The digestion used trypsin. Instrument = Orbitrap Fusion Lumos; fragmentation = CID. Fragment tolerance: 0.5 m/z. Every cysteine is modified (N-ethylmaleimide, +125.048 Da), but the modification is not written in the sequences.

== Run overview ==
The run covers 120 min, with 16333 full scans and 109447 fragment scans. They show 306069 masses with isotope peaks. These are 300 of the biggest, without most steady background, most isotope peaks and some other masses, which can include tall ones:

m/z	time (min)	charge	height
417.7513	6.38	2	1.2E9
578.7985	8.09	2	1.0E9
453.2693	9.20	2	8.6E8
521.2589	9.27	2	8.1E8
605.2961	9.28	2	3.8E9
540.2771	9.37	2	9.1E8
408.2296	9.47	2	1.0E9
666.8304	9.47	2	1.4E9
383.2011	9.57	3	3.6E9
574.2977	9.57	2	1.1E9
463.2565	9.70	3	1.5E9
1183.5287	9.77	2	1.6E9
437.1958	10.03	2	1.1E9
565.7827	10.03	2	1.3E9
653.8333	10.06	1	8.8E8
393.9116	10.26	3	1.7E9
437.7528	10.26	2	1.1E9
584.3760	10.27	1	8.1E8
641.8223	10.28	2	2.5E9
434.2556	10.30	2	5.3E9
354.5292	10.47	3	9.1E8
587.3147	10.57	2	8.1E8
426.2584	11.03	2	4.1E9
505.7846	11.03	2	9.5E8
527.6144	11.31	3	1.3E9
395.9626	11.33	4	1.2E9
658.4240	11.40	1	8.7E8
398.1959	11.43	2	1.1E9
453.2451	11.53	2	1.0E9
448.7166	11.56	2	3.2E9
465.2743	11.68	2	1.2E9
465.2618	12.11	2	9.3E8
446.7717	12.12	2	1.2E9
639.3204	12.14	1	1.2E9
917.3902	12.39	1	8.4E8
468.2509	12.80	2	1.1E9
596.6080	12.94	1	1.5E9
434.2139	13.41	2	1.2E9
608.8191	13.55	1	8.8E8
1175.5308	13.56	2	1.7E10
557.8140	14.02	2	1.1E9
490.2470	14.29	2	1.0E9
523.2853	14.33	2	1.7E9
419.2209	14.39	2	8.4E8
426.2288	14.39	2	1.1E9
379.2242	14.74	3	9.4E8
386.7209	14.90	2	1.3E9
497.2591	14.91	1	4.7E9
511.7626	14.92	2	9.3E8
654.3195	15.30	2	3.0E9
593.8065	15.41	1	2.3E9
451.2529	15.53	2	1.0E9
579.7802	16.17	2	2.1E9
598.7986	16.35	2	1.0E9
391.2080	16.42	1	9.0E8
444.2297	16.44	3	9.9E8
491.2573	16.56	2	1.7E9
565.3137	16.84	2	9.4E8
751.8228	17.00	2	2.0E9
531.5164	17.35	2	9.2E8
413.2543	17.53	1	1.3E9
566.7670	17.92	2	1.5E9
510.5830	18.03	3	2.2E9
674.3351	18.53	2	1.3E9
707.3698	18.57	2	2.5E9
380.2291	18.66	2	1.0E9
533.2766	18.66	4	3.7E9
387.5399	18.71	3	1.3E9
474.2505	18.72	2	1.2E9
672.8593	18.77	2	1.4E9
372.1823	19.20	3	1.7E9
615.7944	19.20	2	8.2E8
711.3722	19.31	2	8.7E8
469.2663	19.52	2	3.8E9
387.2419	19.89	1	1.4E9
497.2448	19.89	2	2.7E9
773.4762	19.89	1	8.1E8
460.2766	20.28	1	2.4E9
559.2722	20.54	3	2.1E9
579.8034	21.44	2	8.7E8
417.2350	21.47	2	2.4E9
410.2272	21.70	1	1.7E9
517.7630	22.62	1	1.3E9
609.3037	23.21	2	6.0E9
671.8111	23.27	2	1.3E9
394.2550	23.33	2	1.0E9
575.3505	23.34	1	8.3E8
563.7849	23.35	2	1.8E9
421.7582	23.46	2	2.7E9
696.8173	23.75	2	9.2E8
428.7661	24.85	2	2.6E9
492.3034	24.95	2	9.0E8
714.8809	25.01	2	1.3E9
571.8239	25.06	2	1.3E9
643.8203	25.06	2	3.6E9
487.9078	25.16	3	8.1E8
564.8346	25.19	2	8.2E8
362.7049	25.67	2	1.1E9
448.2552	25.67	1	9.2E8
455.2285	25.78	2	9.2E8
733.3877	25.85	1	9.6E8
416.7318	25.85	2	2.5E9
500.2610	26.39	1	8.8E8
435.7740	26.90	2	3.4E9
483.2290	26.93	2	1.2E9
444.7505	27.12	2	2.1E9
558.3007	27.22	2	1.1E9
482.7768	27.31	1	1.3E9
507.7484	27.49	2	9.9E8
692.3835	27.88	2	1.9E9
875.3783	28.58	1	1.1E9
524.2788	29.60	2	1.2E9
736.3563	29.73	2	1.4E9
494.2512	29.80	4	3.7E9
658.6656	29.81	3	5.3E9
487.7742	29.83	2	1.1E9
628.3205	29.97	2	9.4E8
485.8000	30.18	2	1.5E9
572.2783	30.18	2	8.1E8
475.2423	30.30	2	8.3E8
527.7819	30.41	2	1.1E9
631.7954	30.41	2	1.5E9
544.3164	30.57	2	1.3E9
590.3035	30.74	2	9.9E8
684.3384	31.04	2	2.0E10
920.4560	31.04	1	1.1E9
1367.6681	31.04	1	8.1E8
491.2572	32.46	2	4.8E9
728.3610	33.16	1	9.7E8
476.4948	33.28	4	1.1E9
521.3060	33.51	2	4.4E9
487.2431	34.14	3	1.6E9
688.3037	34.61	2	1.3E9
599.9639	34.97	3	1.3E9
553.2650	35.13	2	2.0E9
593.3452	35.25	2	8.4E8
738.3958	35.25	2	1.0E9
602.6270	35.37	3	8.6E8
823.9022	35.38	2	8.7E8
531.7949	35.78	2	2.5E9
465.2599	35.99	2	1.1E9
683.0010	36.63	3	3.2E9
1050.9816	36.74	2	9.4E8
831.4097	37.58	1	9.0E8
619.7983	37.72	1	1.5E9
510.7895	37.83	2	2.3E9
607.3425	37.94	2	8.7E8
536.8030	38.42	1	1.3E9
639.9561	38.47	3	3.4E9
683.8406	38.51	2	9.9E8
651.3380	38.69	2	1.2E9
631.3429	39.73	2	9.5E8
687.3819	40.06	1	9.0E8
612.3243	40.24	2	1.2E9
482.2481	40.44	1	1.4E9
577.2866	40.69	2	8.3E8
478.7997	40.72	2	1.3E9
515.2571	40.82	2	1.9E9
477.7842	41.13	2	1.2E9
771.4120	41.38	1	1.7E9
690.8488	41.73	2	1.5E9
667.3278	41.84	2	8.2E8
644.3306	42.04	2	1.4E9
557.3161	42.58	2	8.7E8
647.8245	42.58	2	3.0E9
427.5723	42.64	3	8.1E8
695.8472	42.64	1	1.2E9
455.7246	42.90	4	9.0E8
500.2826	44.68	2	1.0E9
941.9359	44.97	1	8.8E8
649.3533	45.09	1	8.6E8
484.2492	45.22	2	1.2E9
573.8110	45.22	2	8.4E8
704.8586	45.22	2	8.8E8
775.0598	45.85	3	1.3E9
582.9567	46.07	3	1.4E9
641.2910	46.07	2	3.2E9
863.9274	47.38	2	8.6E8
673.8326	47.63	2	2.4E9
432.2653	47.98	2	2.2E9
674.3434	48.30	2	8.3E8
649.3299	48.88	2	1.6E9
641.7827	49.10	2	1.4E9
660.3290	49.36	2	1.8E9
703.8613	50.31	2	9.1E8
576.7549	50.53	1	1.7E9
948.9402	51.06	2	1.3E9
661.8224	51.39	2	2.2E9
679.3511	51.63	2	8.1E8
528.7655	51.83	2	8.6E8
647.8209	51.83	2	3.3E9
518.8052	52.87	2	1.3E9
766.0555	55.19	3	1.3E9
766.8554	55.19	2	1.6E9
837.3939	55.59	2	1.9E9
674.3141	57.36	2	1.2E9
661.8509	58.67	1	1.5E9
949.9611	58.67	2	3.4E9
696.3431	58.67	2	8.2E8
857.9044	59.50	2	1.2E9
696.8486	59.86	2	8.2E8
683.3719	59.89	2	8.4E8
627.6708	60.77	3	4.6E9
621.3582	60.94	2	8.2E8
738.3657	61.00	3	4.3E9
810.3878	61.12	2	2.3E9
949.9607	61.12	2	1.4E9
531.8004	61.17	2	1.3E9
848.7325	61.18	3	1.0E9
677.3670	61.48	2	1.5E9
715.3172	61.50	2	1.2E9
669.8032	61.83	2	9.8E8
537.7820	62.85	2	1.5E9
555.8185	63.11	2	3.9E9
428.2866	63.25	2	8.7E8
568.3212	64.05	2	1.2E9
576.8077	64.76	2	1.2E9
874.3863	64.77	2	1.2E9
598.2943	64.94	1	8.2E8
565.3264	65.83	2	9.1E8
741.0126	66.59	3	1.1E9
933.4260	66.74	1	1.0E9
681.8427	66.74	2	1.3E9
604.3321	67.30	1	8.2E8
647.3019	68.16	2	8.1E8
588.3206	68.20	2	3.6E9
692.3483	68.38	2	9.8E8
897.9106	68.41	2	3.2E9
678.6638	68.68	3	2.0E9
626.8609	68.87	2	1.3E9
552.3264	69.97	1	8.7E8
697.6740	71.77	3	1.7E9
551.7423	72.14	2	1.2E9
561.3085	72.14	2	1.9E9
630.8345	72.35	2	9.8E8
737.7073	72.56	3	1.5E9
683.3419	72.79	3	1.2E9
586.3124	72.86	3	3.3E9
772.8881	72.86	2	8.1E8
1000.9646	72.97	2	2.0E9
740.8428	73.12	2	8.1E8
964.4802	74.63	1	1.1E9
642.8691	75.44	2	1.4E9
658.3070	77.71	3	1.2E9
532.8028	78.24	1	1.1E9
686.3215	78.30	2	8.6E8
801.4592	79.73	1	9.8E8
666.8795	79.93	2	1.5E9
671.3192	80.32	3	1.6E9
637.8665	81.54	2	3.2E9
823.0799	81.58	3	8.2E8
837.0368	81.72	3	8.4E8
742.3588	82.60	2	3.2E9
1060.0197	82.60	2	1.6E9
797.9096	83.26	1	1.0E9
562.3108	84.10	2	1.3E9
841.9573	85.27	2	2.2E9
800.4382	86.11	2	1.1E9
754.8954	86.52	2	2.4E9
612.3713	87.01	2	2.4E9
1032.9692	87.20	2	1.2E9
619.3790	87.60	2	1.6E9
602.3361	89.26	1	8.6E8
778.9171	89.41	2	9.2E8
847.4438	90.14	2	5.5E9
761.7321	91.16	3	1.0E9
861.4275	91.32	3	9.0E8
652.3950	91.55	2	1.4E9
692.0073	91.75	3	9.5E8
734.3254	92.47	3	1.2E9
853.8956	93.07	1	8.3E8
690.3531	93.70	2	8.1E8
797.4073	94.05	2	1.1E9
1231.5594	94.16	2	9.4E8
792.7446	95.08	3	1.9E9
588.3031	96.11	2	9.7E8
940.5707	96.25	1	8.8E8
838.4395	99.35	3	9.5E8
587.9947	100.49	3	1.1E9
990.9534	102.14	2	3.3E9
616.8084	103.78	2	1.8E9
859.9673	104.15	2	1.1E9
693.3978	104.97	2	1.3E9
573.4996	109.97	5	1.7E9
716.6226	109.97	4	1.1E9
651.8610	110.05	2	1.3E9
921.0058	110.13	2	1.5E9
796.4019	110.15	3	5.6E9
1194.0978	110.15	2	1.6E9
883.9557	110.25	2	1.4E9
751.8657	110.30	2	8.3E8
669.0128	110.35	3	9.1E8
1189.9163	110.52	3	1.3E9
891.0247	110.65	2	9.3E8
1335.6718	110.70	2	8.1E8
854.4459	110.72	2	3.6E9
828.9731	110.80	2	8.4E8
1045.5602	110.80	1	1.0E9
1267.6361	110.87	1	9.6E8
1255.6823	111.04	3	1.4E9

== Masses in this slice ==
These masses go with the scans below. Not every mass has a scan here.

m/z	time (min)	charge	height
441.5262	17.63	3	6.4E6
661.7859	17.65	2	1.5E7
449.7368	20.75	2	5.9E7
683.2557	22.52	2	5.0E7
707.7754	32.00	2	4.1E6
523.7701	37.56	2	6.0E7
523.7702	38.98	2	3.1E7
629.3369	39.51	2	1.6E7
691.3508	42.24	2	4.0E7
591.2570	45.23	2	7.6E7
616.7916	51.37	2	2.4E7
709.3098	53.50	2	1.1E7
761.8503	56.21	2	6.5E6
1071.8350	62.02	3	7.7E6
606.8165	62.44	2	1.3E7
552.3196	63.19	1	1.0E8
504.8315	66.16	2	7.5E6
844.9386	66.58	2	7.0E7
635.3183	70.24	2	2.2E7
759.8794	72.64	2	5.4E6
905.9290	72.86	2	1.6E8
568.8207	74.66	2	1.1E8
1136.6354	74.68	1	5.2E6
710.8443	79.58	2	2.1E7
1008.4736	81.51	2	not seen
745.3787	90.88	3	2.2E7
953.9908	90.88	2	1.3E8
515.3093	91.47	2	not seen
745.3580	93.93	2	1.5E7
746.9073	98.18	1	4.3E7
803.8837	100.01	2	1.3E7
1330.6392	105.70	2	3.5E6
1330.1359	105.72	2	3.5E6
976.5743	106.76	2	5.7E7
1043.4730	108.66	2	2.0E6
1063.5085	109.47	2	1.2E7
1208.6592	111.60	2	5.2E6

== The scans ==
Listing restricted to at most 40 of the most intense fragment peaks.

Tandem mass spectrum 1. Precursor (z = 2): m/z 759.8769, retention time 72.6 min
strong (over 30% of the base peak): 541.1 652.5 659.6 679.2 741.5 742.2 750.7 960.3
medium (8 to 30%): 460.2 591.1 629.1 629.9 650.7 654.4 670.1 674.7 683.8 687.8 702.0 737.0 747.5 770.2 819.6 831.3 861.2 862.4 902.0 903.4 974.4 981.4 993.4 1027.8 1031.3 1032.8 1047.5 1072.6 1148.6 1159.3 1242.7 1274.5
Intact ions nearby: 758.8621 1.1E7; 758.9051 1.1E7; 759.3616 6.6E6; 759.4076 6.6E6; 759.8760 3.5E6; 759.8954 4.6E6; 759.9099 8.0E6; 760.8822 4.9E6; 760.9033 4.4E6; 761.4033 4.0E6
Matched peaks: {"y6": 702.0, "y7": 831.3, "y8": 960.3, "y11": 1274.5, "b4": 460.2, "b5-18": 541.1, "b6-18": 670.1, "p-18^2": 750.7}
Suggested sequence: MLNTVEEGLEDIR
Certainty: 0.90

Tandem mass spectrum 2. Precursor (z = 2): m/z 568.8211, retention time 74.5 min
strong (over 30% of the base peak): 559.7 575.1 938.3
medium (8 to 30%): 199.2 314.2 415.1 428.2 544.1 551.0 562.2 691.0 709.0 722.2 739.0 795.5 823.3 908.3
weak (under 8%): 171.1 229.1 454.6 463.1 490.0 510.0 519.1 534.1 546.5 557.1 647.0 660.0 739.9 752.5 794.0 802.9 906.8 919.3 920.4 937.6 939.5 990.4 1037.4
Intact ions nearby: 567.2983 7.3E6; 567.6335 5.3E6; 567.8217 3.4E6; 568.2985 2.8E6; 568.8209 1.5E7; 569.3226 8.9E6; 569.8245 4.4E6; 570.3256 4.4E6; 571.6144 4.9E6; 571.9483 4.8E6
Matched peaks: {"y4": 428.2, "y5": 575.1, "y6": 722.2, "y7": 823.3, "y8": 938.3, "y9": 1037.4, "y9^2": 519.1, "b2": 199.2, "b4": 415.1, "b5": 562.2, "b6": 709.0, "b8": 919.3, "b9": 990.4, "b5-18": 544.1, "a2": 171.1, "a5": 534.1, "b3 or y3-17": 314.2, "p-18^2": 559.7}
Suggested sequence: VVDTFFPIAK
Certainty: 0.99

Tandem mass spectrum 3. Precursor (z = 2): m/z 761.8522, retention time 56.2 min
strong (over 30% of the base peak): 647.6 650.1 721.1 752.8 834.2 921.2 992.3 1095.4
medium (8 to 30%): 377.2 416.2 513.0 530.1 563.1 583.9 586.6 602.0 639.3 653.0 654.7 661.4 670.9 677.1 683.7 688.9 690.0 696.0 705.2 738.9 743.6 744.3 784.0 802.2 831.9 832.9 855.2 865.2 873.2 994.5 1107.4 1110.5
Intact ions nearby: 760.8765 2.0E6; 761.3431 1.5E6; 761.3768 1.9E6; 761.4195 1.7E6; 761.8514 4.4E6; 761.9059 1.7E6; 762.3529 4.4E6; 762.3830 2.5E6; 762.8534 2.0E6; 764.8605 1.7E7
Matched peaks: {"y4": 563.1, "y5": 650.1, "y6": 721.1, "y7": 834.2, "y8": 921.2, "y9": 992.3, "b6": 602.0, "b8": 802.2, "b9": 873.2, "b5-18": 513.0, "b6-18": 583.9, "b9-18": 855.2, "p-18^2": 752.8}
Suggested sequence: EADSQASIASWAMR
Certainty: 0.99

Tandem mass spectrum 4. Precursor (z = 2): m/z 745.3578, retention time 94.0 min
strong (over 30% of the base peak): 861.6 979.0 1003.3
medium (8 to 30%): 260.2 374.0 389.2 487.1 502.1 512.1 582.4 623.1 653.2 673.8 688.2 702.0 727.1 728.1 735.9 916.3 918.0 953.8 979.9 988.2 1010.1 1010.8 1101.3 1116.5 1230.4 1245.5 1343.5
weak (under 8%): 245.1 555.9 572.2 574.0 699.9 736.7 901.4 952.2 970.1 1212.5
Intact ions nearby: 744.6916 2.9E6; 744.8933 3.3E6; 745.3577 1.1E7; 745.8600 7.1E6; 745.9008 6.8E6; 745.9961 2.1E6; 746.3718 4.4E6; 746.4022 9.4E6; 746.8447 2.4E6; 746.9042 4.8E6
Matched peaks: {"y2": 260.2, "y3": 389.2, "y7": 916.3, "y8": 1003.3, "y9": 1116.5, "y10": 1245.5, "y10^2": 623.1, "b2": 245.1, "b3": 374.0, "b4": 487.1, "b5": 574.0, "b8": 988.2, "b9": 1101.3, "b10": 1230.4, "b11": 1343.5, "b8-18": 970.1, "b10-18": 1212.5, "y4 or y8^2": 502.1, "y6 or y11^2": 688.2}
Suggested sequence: DEELSCSVLELK
Certainty: 0.98

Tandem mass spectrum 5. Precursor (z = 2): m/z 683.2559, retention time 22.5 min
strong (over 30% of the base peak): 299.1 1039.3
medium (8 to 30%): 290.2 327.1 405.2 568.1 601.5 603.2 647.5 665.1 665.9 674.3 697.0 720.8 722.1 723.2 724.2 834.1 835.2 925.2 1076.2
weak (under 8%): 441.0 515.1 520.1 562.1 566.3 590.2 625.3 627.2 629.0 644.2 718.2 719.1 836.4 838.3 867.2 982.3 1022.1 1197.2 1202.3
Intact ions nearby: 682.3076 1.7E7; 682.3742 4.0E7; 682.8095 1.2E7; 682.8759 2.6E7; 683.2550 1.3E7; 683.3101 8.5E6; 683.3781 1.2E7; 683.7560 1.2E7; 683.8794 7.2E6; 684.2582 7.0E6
Matched peaks: {"y2": 290.2, "y3": 405.2, "y4": 568.1, "y5": 697.0, "y6": 925.2, "y7": 1039.3, "y7^2": 520.1, "y8": 1202.3, "b2": 327.1, "b3": 441.0, "b7": 1076.2, "a2": 299.1, "p-18^2": 674.3}
Suggested sequence: YYNCEYDDR
Certainty: 0.99

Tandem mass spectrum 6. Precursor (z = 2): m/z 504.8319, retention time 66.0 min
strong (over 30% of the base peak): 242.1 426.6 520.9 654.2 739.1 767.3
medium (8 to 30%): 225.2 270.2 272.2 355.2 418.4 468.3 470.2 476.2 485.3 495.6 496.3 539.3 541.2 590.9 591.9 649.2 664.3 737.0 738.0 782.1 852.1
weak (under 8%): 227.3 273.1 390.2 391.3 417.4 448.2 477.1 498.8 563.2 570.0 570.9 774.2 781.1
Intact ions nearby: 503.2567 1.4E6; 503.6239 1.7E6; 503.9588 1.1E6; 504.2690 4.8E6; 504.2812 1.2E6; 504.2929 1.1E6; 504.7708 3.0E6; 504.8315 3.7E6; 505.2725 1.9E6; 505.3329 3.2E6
Matched peaks: {"y4": 470.2, "y5": 541.2, "y6": 654.2, "y7": 767.3, "y8^2": 448.2, "b2": 242.1, "b3": 355.2, "b4": 468.3, "b5": 539.3, "b2-17": 225.2, "p-18^2": 495.6}
Suggested sequence: IQLLAPVVR
Certainty: 0.98

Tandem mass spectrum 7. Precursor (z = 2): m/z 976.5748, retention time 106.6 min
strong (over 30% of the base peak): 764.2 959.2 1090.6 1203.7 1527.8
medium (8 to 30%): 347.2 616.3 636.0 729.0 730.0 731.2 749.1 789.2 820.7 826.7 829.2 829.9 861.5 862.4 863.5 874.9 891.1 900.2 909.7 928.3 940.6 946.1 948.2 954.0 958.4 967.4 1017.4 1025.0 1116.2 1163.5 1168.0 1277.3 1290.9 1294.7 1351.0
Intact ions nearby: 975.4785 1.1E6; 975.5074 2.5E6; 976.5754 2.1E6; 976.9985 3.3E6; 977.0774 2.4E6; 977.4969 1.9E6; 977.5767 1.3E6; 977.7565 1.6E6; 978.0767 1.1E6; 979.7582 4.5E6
Matched peaks: {"y3": 347.2, "y8": 789.2, "y10": 1017.4, "y11": 1116.2, "y12": 1203.7, "y16": 1527.8, "y16^2": 764.2, "y17^2": 820.7, "b8": 749.1, "b12": 1163.5, "b13": 1277.3, "y18-18^2": 861.5, "b8-18": 731.2, "p-18^2": 967.4}
Suggested sequence: VIVIPAGVSVEVNGATVTVK
Certainty: 0.90

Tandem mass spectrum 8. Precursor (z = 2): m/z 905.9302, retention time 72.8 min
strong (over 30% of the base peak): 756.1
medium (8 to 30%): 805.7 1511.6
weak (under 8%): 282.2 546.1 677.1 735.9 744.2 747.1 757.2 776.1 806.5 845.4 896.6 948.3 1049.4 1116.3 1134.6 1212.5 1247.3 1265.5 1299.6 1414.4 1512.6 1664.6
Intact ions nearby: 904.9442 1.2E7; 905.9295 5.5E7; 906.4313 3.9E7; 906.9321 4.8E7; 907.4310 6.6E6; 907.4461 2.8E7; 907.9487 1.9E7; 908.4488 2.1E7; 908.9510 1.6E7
Matched peaks: {"y5": 546.1, "y6": 677.1, "y7": 776.1, "y9": 948.3, "y10": 1049.4, "y11": 1212.5, "y12": 1299.6, "y14": 1511.6, "y14^2": 756.1, "y15^2": 805.7, "b11": 1134.6, "b12": 1265.5, "b16": 1664.6, "y14-18^2": 747.1, "b7-18": 744.2, "b11-18": 1116.3, "b12-18": 1247.3, "y14 13C": 1512.6}
Suggested sequence: VTVPDSYTGDVMGDLNK
Certainty: 0.99

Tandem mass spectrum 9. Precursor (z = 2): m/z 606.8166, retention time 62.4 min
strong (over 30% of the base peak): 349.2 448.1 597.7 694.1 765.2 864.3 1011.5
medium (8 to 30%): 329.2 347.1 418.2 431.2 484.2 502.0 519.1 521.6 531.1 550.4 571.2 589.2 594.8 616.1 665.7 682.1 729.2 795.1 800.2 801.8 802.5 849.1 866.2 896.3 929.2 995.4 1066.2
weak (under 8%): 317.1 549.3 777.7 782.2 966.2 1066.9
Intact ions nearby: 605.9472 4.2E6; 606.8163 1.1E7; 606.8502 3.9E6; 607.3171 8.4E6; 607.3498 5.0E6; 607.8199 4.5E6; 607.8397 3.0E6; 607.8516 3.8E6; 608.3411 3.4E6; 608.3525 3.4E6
Matched peaks: {"y3": 347.1, "y4": 418.2, "y5": 531.1, "y6": 694.1, "y7": 765.2, "y8": 864.3, "y9": 1011.5, "b3": 349.2, "b4": 448.1, "b5": 519.1, "b6": 682.1, "b7": 795.1, "b8": 866.2, "b9": 995.4, "b10": 1066.2, "b4-17": 431.2, "b5-17": 502.0, "b8-17": 849.1, "p-18^2": 597.7}
Suggested sequence: NSFVAYLAEAK
Certainty: 0.99

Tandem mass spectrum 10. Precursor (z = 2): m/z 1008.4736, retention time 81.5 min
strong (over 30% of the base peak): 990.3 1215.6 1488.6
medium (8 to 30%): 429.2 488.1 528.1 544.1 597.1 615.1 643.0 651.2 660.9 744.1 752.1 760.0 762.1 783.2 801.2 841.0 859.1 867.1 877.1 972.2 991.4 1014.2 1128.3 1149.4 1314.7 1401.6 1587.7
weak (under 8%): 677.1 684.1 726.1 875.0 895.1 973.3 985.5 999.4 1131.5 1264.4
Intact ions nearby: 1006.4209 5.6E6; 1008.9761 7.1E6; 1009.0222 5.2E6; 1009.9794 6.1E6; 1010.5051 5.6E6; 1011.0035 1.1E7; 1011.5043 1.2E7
Matched peaks: {"y4": 488.1, "y5": 651.2, "y6": 752.1, "y7": 867.1, "y8": 1014.2, "y9": 1128.3, "y10": 1215.6, "y11": 1314.7, "y12": 1401.6, "y13": 1488.6, "y14": 1587.7, "y15^2": 859.1, "b3": 429.2, "b4": 528.1, "b5": 615.1, "b7": 801.2, "b10": 1149.4, "b11": 1264.4, "b5-18": 597.1, "b6-18": 684.1, "b7-18": 783.2, "b9-17": 985.5, "b10-18": 1131.5, "p-18^2": 999.4}
Suggested sequence: WLEVSSVSNFDTYQANR
Certainty: 0.99

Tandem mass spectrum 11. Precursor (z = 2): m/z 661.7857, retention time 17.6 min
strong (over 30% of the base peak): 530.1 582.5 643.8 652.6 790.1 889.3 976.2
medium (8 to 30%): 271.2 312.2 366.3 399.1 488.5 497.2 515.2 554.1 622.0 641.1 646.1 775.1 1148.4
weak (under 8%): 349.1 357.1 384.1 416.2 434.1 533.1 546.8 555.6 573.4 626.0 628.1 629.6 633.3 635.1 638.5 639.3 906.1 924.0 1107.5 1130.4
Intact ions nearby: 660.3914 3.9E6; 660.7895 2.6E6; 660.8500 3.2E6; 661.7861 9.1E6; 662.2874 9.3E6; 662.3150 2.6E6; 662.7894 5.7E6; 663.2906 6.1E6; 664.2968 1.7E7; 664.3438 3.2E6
Matched peaks: {"y2": 312.2, "y3": 399.1, "y4": 530.1, "y6": 790.1, "y7": 889.3, "y8": 976.2, "y8^2": 488.5, "y9": 1107.5, "y9^2": 554.1, "y10^2": 582.5, "y11^2": 633.3, "b5": 434.1, "b6": 533.1, "b11": 1148.4, "y5-18": 641.1, "b5-18": 416.2, "b6-18": 515.2, "b7-18": 646.1, "b8-18": 775.1, "b9-18": 906.1, "b11-18": 1130.4, "p-18^2": 652.6}
Suggested sequence: GTGMSVMEMSHR
Certainty: 0.99

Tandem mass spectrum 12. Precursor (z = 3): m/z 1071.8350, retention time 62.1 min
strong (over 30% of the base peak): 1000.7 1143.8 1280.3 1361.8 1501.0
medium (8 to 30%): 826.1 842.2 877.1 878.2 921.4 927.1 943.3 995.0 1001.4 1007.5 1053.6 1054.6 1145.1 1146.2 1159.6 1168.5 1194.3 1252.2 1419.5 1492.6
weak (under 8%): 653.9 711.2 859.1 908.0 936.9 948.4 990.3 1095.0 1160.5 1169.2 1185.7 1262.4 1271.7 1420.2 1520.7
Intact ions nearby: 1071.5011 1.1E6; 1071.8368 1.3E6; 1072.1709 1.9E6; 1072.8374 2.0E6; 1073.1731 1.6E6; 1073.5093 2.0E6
Matched peaks: {"y8": 877.1, "y9": 990.3, "y12": 1262.4, "y15": 1520.7, "y18^2": 936.9, "y19^2": 1001.4, "y21^2": 1095.0, "y22^2": 1143.8, "y25^2": 1280.3, "y26^2": 1361.8, "y26^3": 908.0, "y27^2": 1419.5, "y28^2": 1501.0, "b5": 653.9, "b6": 711.2, "b7": 826.1, "b8": 927.1, "b22^2": 1168.5, "b22-18^2": 1159.6, "b11-18 or y23^2": 1194.3, "y8 13C": 878.2}
Suggested sequence: IVYDYGDTPGMQRPVSGNSNALGSQSLDDR via the M+1 peak
Certainty: 0.98

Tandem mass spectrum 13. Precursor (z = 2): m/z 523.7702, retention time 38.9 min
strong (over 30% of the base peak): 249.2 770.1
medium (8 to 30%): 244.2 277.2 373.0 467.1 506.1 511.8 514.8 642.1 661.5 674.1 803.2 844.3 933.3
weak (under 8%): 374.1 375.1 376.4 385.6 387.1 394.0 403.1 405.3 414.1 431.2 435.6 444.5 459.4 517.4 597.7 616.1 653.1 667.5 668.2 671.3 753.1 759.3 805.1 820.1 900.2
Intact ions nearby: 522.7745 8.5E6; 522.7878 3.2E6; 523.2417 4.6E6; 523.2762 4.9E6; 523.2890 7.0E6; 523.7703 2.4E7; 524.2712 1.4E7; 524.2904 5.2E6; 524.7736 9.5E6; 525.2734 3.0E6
Matched peaks: {"y2": 244.2, "y4": 414.1, "y5": 642.1, "y6": 770.1, "y6^2": 385.6, "y7": 933.3, "y7^2": 467.1, "b2": 277.2, "b6": 803.2, "b7": 900.2, "y6-17": 753.1, "b3-18": 387.1, "b4-17": 616.1, "a2": 249.2, "p-18^2": 514.8}
Suggested sequence: IYQCGLPK
Certainty: 0.98

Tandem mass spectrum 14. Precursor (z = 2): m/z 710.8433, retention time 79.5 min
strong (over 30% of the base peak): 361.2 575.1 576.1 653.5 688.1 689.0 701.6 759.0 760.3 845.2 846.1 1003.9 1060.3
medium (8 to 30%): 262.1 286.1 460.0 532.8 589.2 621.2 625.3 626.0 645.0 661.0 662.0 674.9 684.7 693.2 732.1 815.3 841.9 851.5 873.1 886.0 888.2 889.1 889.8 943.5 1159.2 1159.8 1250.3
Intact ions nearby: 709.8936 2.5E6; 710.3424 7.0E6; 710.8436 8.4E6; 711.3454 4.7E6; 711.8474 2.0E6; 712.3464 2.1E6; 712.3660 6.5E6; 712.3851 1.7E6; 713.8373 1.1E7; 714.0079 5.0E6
Matched peaks: {"y2": 262.1, "y3": 361.2, "y4": 460.0, "y5": 575.1, "y6": 688.1, "y7": 759.0, "y8": 888.2, "y11^2": 625.3, "b3": 286.1, "b6": 661.0, "b7": 732.1, "b8": 845.2, "p-18^2": 701.6, "y5 13C": 576.1}
Suggested sequence: GLDMDEAIDVVSR via the M+1 peak
Certainty: 0.99

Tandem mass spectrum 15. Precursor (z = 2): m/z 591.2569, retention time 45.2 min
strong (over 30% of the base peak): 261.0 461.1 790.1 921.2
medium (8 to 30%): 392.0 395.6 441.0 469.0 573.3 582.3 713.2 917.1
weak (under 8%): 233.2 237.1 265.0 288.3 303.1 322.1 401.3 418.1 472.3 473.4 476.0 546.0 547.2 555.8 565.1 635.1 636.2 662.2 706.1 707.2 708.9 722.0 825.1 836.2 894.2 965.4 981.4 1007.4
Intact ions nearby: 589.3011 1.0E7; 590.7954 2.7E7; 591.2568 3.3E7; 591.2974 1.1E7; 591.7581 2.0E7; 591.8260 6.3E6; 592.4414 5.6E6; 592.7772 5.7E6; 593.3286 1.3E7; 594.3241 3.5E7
Matched peaks: {"y3": 303.1, "y4": 418.1, "y5": 565.1, "y7": 790.1, "y7^2": 395.6, "y8": 921.2, "b2": 261.0, "b3": 392.0, "b9": 1007.4, "y5-18": 547.2, "a2": 233.2, "y8^2 or a4": 461.1, "p-18^2": 582.3}
Suggested sequence: MEMPQFDAGR
Certainty: 0.99

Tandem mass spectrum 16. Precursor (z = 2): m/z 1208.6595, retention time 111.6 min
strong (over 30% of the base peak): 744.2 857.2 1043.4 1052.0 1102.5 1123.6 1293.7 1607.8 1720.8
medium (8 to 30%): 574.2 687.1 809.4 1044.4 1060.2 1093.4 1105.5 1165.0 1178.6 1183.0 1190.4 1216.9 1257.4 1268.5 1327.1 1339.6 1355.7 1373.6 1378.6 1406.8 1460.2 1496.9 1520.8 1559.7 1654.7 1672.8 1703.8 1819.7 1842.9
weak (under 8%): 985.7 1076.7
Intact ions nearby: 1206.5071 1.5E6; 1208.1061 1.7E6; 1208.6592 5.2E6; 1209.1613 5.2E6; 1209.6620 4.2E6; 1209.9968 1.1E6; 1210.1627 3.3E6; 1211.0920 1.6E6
Matched peaks: {"y6": 574.2, "y7": 687.1, "y8": 744.2, "y9": 857.2, "y10": 1043.4, "y12": 1293.7, "y13": 1406.8, "y14": 1520.8, "y15": 1607.8, "y16": 1720.8, "y17": 1819.7, "y20^2": 1052.0, "y21^2": 1102.5, "b8": 809.4, "b11": 1123.6, "b13": 1373.6, "b14": 1559.7, "b15": 1672.8, "b17": 1842.9, "y16-17": 1703.8, "b11-18": 1105.5, "b13-18": 1355.7, "b15-18": 1654.7, "y10 13C": 1044.4}
Suggested sequence: VLTPADVISNISYWLGLAEGIGK
Certainty: 0.99

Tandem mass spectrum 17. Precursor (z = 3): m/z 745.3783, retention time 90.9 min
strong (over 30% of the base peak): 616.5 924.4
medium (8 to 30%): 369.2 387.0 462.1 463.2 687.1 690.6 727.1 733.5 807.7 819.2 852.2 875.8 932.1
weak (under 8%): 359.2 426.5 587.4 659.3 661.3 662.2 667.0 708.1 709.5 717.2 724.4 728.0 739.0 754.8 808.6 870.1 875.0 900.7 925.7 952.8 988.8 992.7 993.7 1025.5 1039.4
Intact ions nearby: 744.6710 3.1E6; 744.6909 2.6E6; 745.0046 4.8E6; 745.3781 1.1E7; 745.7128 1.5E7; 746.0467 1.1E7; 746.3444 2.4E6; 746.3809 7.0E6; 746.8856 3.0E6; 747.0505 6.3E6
Matched peaks: {"y6": 724.4, "y8": 852.2, "y13^2": 690.6, "y14^2": 754.8, "y15^2": 819.2, "y16^2": 875.8, "y17^2": 924.4, "y17^3": 616.5, "y18^2": 988.8, "y19^2": 1039.4, "b4": 387.0, "b4-18": 369.2, "b7-18": 708.1}
Suggested sequence: VGTEPLEQGMNILGAHIDSPR
Certainty: 0.99

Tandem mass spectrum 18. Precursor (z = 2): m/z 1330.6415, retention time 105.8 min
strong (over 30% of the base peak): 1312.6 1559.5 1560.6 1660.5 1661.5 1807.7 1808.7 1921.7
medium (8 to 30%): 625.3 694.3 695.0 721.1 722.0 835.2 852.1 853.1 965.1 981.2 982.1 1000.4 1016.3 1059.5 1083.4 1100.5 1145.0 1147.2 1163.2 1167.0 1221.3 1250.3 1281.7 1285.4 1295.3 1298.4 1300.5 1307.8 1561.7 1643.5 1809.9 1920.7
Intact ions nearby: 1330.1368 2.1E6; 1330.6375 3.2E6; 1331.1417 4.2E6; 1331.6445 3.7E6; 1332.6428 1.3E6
Matched peaks: {"y5": 625.3, "y8": 1016.3, "y9": 1163.2, "y13": 1560.6, "y14": 1661.5, "y15": 1808.7, "y16": 1921.7, "y18^2": 1059.5, "y20^2": 1145.0, "b9": 852.1, "b11": 1100.5, "b13": 1312.6, "b17": 1807.7, "b18": 1920.7, "y14-18": 1643.5, "b8-18": 721.1, "b10-18": 981.2, "b11-17": 1083.4, "b8-17 or y6-18": 722.0, "b9-17 or y7-18": 835.2, "b13-17 or y23^2": 1295.3, "y13 13C": 1561.7}
Suggested sequence: ATAQGNPVIFTPN[Deamidated]GQFYLDYAEDK
Certainty: 0.80
Alternative assignments: ATAQGNPVIFTPNGQFYLDYAEDK via the M+1 peak (0.10)

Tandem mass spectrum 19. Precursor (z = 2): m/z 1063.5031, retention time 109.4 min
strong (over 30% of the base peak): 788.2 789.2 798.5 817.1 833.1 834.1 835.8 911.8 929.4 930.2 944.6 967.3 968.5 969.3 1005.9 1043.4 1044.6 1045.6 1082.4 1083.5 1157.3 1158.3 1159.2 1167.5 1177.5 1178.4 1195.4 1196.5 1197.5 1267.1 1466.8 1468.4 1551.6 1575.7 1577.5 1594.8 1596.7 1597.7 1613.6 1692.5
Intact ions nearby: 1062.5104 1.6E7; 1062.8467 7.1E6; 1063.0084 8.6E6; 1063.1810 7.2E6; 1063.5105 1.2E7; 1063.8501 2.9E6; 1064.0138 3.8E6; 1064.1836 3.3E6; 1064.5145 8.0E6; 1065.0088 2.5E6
Matched peaks: {"y9": 967.3, "y10": 1082.4, "y11": 1195.4, "y14": 1466.8, "y15^2": 798.5, "b7": 929.4, "b9": 1157.3, "b13": 1575.7, "y9 13C": 968.5}
Suggested sequence: CHYEGTLIDGTLFDSSIK via the M+2 peak
Certainty: 0.75

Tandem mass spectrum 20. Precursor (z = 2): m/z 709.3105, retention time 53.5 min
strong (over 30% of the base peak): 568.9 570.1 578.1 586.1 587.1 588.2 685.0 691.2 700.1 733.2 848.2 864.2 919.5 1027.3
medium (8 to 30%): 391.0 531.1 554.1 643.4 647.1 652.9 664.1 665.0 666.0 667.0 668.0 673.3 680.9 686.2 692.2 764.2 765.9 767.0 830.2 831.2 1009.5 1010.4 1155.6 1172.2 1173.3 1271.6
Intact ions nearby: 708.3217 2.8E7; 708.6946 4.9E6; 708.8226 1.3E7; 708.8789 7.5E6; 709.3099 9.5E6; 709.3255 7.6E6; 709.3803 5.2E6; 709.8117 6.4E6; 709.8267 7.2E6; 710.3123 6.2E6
Matched peaks: {"y4": 570.1, "y5": 733.2, "y6": 864.2, "y7": 1027.3, "y8^2": 578.1, "b3": 391.0, "b4": 554.1, "b5": 685.0, "b6": 848.2, "b9": 1271.6, "b5-18": 667.0, "b5-17": 668.0, "b6-18": 830.2, "b6-17": 831.2, "p-18^2": 700.1, "b5 13C": 686.2}
Suggested sequence: FDQYMYPYYK
Certainty: 0.99

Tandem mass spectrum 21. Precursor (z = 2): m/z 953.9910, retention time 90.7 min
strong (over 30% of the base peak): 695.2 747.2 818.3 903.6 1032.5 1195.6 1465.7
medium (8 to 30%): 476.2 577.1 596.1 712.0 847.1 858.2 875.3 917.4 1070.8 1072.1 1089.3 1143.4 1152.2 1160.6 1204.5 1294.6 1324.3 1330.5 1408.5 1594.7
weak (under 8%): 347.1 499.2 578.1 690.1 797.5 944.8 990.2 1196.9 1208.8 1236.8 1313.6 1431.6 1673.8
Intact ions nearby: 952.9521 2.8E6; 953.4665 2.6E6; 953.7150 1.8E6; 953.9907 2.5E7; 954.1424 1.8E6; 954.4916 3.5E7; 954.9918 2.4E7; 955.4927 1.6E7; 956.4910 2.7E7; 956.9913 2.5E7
Matched peaks: {"y3": 347.1, "y4": 476.2, "y5": 577.1, "y6": 690.1, "y7": 747.2, "y8": 818.3, "y9": 917.4, "y10": 1032.5, "y11": 1195.6, "y12": 1294.6, "y13": 1408.5, "y14": 1465.7, "y15": 1594.7, "b6": 499.2, "b8": 712.0, "b9": 875.3, "b10": 990.2, "b11": 1089.3, "b12": 1160.6, "b14": 1330.5, "b15": 1431.6, "b17": 1673.8, "b7-17": 596.1, "b8-17": 695.2, "b9-17": 858.2, "b12-17": 1143.4, "b14-17": 1313.6, "p-18^2": 944.8, "y5 13C": 578.1}
Suggested sequence: GGVVEGNVYDVAGLTELSK
Certainty: 0.99

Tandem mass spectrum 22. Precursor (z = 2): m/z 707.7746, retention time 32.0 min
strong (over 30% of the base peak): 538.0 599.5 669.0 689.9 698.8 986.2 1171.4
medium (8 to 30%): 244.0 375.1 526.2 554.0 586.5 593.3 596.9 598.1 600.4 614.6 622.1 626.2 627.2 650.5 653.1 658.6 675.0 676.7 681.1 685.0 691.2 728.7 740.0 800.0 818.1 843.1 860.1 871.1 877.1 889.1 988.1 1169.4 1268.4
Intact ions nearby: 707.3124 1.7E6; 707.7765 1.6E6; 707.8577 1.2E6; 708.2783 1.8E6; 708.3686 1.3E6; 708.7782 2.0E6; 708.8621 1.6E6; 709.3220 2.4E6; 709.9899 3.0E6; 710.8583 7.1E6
Matched peaks: {"y2": 375.1, "y3": 538.0, "y4": 669.0, "y5": 800.0, "y6": 871.1, "y7": 986.2, "y9": 1171.4, "y10^2": 650.5, "b2": 244.0, "b8": 877.1, "b10": 1268.4, "b6-18": 596.9, "b6-17": 598.1, "b8-17": 860.1, "p-18^2": 698.8}
Suggested sequence: NEGQDAMMYCK
Certainty: 0.99

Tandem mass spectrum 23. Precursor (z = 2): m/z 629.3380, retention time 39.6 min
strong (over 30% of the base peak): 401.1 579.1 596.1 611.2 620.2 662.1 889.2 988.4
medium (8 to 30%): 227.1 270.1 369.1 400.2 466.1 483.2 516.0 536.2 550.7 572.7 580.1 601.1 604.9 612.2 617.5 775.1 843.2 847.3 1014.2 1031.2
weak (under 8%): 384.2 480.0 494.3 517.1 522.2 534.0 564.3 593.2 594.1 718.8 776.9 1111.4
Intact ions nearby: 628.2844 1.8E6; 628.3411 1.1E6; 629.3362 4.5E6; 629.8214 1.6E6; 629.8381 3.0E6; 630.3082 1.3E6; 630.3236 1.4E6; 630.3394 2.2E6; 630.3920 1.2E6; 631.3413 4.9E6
Matched peaks: {"y4": 534.0, "y6": 662.1, "y7": 775.1, "y8": 889.2, "y9": 988.4, "b3": 270.1, "b4": 369.1, "b5": 483.2, "b6": 596.1, "b11": 1111.4, "y4-18": 516.0, "b5-17": 466.1, "b6-17": 579.1, "p-18^2": 620.2, "b6-17 13C": 580.1}
Suggested sequence: VGIVNIGAEEEK
Certainty: 0.99

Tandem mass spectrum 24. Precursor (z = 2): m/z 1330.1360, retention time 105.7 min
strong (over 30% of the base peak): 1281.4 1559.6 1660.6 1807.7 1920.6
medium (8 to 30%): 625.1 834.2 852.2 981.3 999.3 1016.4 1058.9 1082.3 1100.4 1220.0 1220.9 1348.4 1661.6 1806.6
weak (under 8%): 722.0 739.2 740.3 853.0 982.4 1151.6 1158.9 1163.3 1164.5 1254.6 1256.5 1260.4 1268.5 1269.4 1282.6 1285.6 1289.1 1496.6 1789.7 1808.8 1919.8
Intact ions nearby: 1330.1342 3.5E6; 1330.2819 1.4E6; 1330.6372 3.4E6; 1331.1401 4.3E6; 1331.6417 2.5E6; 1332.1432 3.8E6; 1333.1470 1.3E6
Matched peaks: {"y5": 625.1, "y6": 740.3, "y8": 1016.4, "y9": 1163.3, "y11": 1348.4, "y13": 1559.6, "y14": 1660.6, "y15": 1807.7, "y16": 1920.6, "y18^2": 1058.9, "b8": 739.2, "b9": 852.2, "b10": 999.3, "b11": 1100.4, "b15": 1496.6, "b17": 1806.6, "b18": 1919.8, "y23-18^2": 1285.6, "b9-18": 834.2, "b10-18": 981.3, "b11-18": 1082.3, "b9 13C": 853.0, "y9 13C": 1164.5, "y14 13C": 1661.6, "y15 13C": 1808.8}
Suggested sequence: ATAQGNPVIFTPNGQFYLDYAEDK
Certainty: 0.90

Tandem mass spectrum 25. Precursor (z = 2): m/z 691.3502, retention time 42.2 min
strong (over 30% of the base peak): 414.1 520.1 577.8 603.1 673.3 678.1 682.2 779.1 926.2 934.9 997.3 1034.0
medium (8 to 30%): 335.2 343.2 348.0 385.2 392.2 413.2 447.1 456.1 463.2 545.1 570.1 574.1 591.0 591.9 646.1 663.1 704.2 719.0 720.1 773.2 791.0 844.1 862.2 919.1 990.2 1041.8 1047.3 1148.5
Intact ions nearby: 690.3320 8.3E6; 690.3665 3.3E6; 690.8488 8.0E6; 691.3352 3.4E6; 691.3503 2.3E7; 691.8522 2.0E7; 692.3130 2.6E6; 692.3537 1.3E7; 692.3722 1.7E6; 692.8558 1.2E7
Matched peaks: {"y4": 392.2, "y5": 463.2, "y6": 520.1, "y8": 678.1, "y9": 779.1, "y10": 926.2, "y11": 997.3, "b5": 456.1, "b6": 603.1, "b7": 704.2, "b9": 862.2, "b10": 919.1, "b11": 990.2, "b12": 1047.3, "b13": 1148.5, "y7-17": 574.1, "b8-18": 773.2, "b9-18": 844.1, "p-18^2": 682.2}
Suggested sequence: GVDIAFTSAGAGTSK
Certainty: 0.99

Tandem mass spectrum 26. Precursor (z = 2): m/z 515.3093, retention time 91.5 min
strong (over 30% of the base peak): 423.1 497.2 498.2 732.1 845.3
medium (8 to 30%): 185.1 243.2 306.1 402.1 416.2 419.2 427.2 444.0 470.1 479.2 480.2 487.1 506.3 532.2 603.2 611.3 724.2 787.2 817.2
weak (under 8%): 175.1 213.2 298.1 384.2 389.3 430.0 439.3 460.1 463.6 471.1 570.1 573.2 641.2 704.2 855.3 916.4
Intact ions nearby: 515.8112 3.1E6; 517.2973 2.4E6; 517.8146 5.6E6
Matched peaks: {"y1": 175.1, "y2": 306.1, "y3": 419.2, "y4": 532.2, "y5": 603.2, "y6": 732.1, "y7": 845.3, "y7^2": 423.1, "y8": 916.4, "b2": 185.1, "b3": 298.1, "b4": 427.2, "b6": 611.3, "b7": 724.2, "b8": 855.3, "y3-17": 402.1, "a5": 470.1, "p-18^2": 506.3}
Suggested sequence: LAIEALLMR
Certainty: 0.99

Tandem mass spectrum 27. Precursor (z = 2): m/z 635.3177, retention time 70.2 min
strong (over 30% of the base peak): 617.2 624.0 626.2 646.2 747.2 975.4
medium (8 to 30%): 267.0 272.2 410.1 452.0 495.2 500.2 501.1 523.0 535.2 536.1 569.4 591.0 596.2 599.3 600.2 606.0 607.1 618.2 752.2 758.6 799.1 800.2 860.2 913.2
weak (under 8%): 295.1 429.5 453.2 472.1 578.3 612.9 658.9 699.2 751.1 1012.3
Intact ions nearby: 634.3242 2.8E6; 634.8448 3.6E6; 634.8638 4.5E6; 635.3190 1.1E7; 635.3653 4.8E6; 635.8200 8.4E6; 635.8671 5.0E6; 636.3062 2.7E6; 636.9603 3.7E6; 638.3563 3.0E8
Matched peaks: {"y5": 646.2, "y6": 747.2, "y7": 860.2, "y8": 975.4, "b2": 295.1, "b3": 410.1, "b4": 523.0, "b5": 624.0, "b5-18": 606.0, "a2": 267.0, "a4": 495.2, "a5": 596.2, "p-18^2": 626.2, "b5-18 13C": 607.1}
Suggested sequence: MYDLTPVQFR
Certainty: 0.99

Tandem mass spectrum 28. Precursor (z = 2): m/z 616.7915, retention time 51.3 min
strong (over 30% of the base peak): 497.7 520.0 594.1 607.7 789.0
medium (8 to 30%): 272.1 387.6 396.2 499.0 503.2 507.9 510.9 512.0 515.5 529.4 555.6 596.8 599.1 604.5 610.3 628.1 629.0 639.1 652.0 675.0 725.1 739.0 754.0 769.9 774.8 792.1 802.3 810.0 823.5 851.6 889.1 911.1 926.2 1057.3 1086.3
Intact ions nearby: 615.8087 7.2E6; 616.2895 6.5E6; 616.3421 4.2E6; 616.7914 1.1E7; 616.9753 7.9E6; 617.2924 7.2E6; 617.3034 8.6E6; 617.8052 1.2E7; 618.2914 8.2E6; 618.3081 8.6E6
Matched peaks: {"y5": 594.1, "y6": 725.1, "y7": 911.1, "b4": 507.9, "b5": 639.1, "b6": 802.3, "b9": 1086.3, "y8-18^2": 497.7, "p-18^2": 607.7}
Suggested sequence: YGTWMYGLNK
Certainty: 0.99

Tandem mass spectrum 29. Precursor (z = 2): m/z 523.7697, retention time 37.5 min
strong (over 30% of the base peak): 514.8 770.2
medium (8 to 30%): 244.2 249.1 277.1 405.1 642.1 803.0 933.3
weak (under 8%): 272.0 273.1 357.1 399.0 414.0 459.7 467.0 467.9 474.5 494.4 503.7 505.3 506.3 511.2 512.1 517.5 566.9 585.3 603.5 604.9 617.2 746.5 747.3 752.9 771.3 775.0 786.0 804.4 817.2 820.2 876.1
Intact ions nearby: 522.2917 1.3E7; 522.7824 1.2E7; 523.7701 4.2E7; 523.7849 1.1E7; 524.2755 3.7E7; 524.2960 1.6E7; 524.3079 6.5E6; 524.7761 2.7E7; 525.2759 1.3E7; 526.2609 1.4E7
The same precursor as scan 13. Recurring here: that scan's b2, b6, y2, y4, y5, y6 and y7.
Matched peaks: {"y2": 244.2, "y3": 357.1, "y4": 414.0, "y5": 642.1, "y6": 770.2, "y7": 933.3, "b2": 277.1, "b3": 405.1, "b6": 803.0, "a2": 249.1, "p-18^2": 514.8, "y6 13C": 771.3}
Suggested sequence: IYQCGLPK
Certainty: 0.99

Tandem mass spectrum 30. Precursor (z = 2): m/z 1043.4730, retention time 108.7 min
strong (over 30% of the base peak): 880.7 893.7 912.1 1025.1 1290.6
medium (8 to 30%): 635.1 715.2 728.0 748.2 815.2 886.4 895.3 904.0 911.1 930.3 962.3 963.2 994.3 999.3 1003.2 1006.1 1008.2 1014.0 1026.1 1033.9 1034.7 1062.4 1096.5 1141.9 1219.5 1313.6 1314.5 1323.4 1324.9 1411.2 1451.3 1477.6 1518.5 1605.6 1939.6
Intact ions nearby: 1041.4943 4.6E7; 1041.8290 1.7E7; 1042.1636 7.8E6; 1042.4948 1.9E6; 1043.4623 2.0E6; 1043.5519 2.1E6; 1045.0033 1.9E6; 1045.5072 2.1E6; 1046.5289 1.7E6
Matched peaks: {"y6": 715.2, "y9": 1062.4, "y10": 1290.6, "y11": 1518.5, "y12": 1605.6, "b15": 1939.6, "y14-18^2": 895.3, "b7-18": 1006.1}
Suggested sequence: FMTTSCCPSYIELVNK
Certainty: 0.90

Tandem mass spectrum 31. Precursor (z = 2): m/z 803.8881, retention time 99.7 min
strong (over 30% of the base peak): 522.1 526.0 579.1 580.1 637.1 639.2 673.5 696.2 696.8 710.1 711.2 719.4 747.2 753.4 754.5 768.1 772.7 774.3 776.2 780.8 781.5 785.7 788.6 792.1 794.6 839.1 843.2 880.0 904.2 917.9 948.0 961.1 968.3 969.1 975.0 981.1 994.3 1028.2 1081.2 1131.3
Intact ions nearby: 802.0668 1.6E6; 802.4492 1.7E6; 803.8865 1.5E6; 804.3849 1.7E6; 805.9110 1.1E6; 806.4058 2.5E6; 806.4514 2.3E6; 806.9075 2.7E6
Matched peaks: {"y4": 522.1, "y5": 579.1, "y6": 710.1, "y7": 839.1, "y8": 968.3, "y9": 1081.2, "y13^2": 747.2, "b5": 526.0, "b6": 639.2, "b7": 768.1, "b9": 1028.2, "p-18^2": 794.6, "y5 13C": 580.1, "y8 13C": 969.1}
Suggested sequence: LIAEVIEEMGMEDK
Certainty: 0.85

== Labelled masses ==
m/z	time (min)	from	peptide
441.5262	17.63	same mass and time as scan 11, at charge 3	GTGMSVMEMSHR
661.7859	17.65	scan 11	GTGMSVMEMSHR
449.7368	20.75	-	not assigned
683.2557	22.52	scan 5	YYNCEYDDR
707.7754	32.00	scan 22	NEGQDAMMYCK
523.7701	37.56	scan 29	IYQCGLPK
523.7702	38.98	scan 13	IYQCGLPK
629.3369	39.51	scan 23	VGIVNIGAEEEK
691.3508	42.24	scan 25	GVDIAFTSAGAGTSK
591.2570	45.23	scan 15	MEMPQFDAGR
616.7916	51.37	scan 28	YGTWMYGLNK
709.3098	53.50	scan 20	FDQYMYPYYK
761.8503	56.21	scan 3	EADSQASIASWAMR
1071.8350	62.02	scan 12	IVYDYGDTPGMQRPVSGNSNALGSQSLDDR via the M+1 peak
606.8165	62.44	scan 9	NSFVAYLAEAK
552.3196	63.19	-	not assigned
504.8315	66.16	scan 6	IQLLAPVVR
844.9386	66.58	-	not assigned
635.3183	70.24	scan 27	MYDLTPVQFR
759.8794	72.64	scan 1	MLNTVEEGLEDIR
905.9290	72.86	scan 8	VTVPDSYTGDVMGDLNK
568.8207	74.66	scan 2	VVDTFFPIAK
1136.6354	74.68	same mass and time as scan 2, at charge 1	VVDTFFPIAK
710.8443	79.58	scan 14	GLDMDEAIDVVSR via the M+1 peak
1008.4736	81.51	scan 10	WLEVSSVSNFDTYQANR
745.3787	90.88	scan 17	VGTEPLEQGMNILGAHIDSPR
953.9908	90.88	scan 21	GGVVEGNVYDVAGLTELSK
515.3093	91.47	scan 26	LAIEALLMR
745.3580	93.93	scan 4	DEELSCSVLELK
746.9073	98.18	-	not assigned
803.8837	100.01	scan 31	LIAEVIEEMGMEDK
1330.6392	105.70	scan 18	ATAQGNPVIFTPN[Deamidated]GQFYLDYAEDK (uncertain)
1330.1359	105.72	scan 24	ATAQGNPVIFTPNGQFYLDYAEDK
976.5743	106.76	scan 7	VIVIPAGVSVEVNGATVTVK
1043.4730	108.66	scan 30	FMTTSCCPSYIELVNK
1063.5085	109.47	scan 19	CHYEGTLIDGTLFDSSIK via the M+2 peak (uncertain)
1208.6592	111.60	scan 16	VLTPADVISNISYWLGLAEGIGK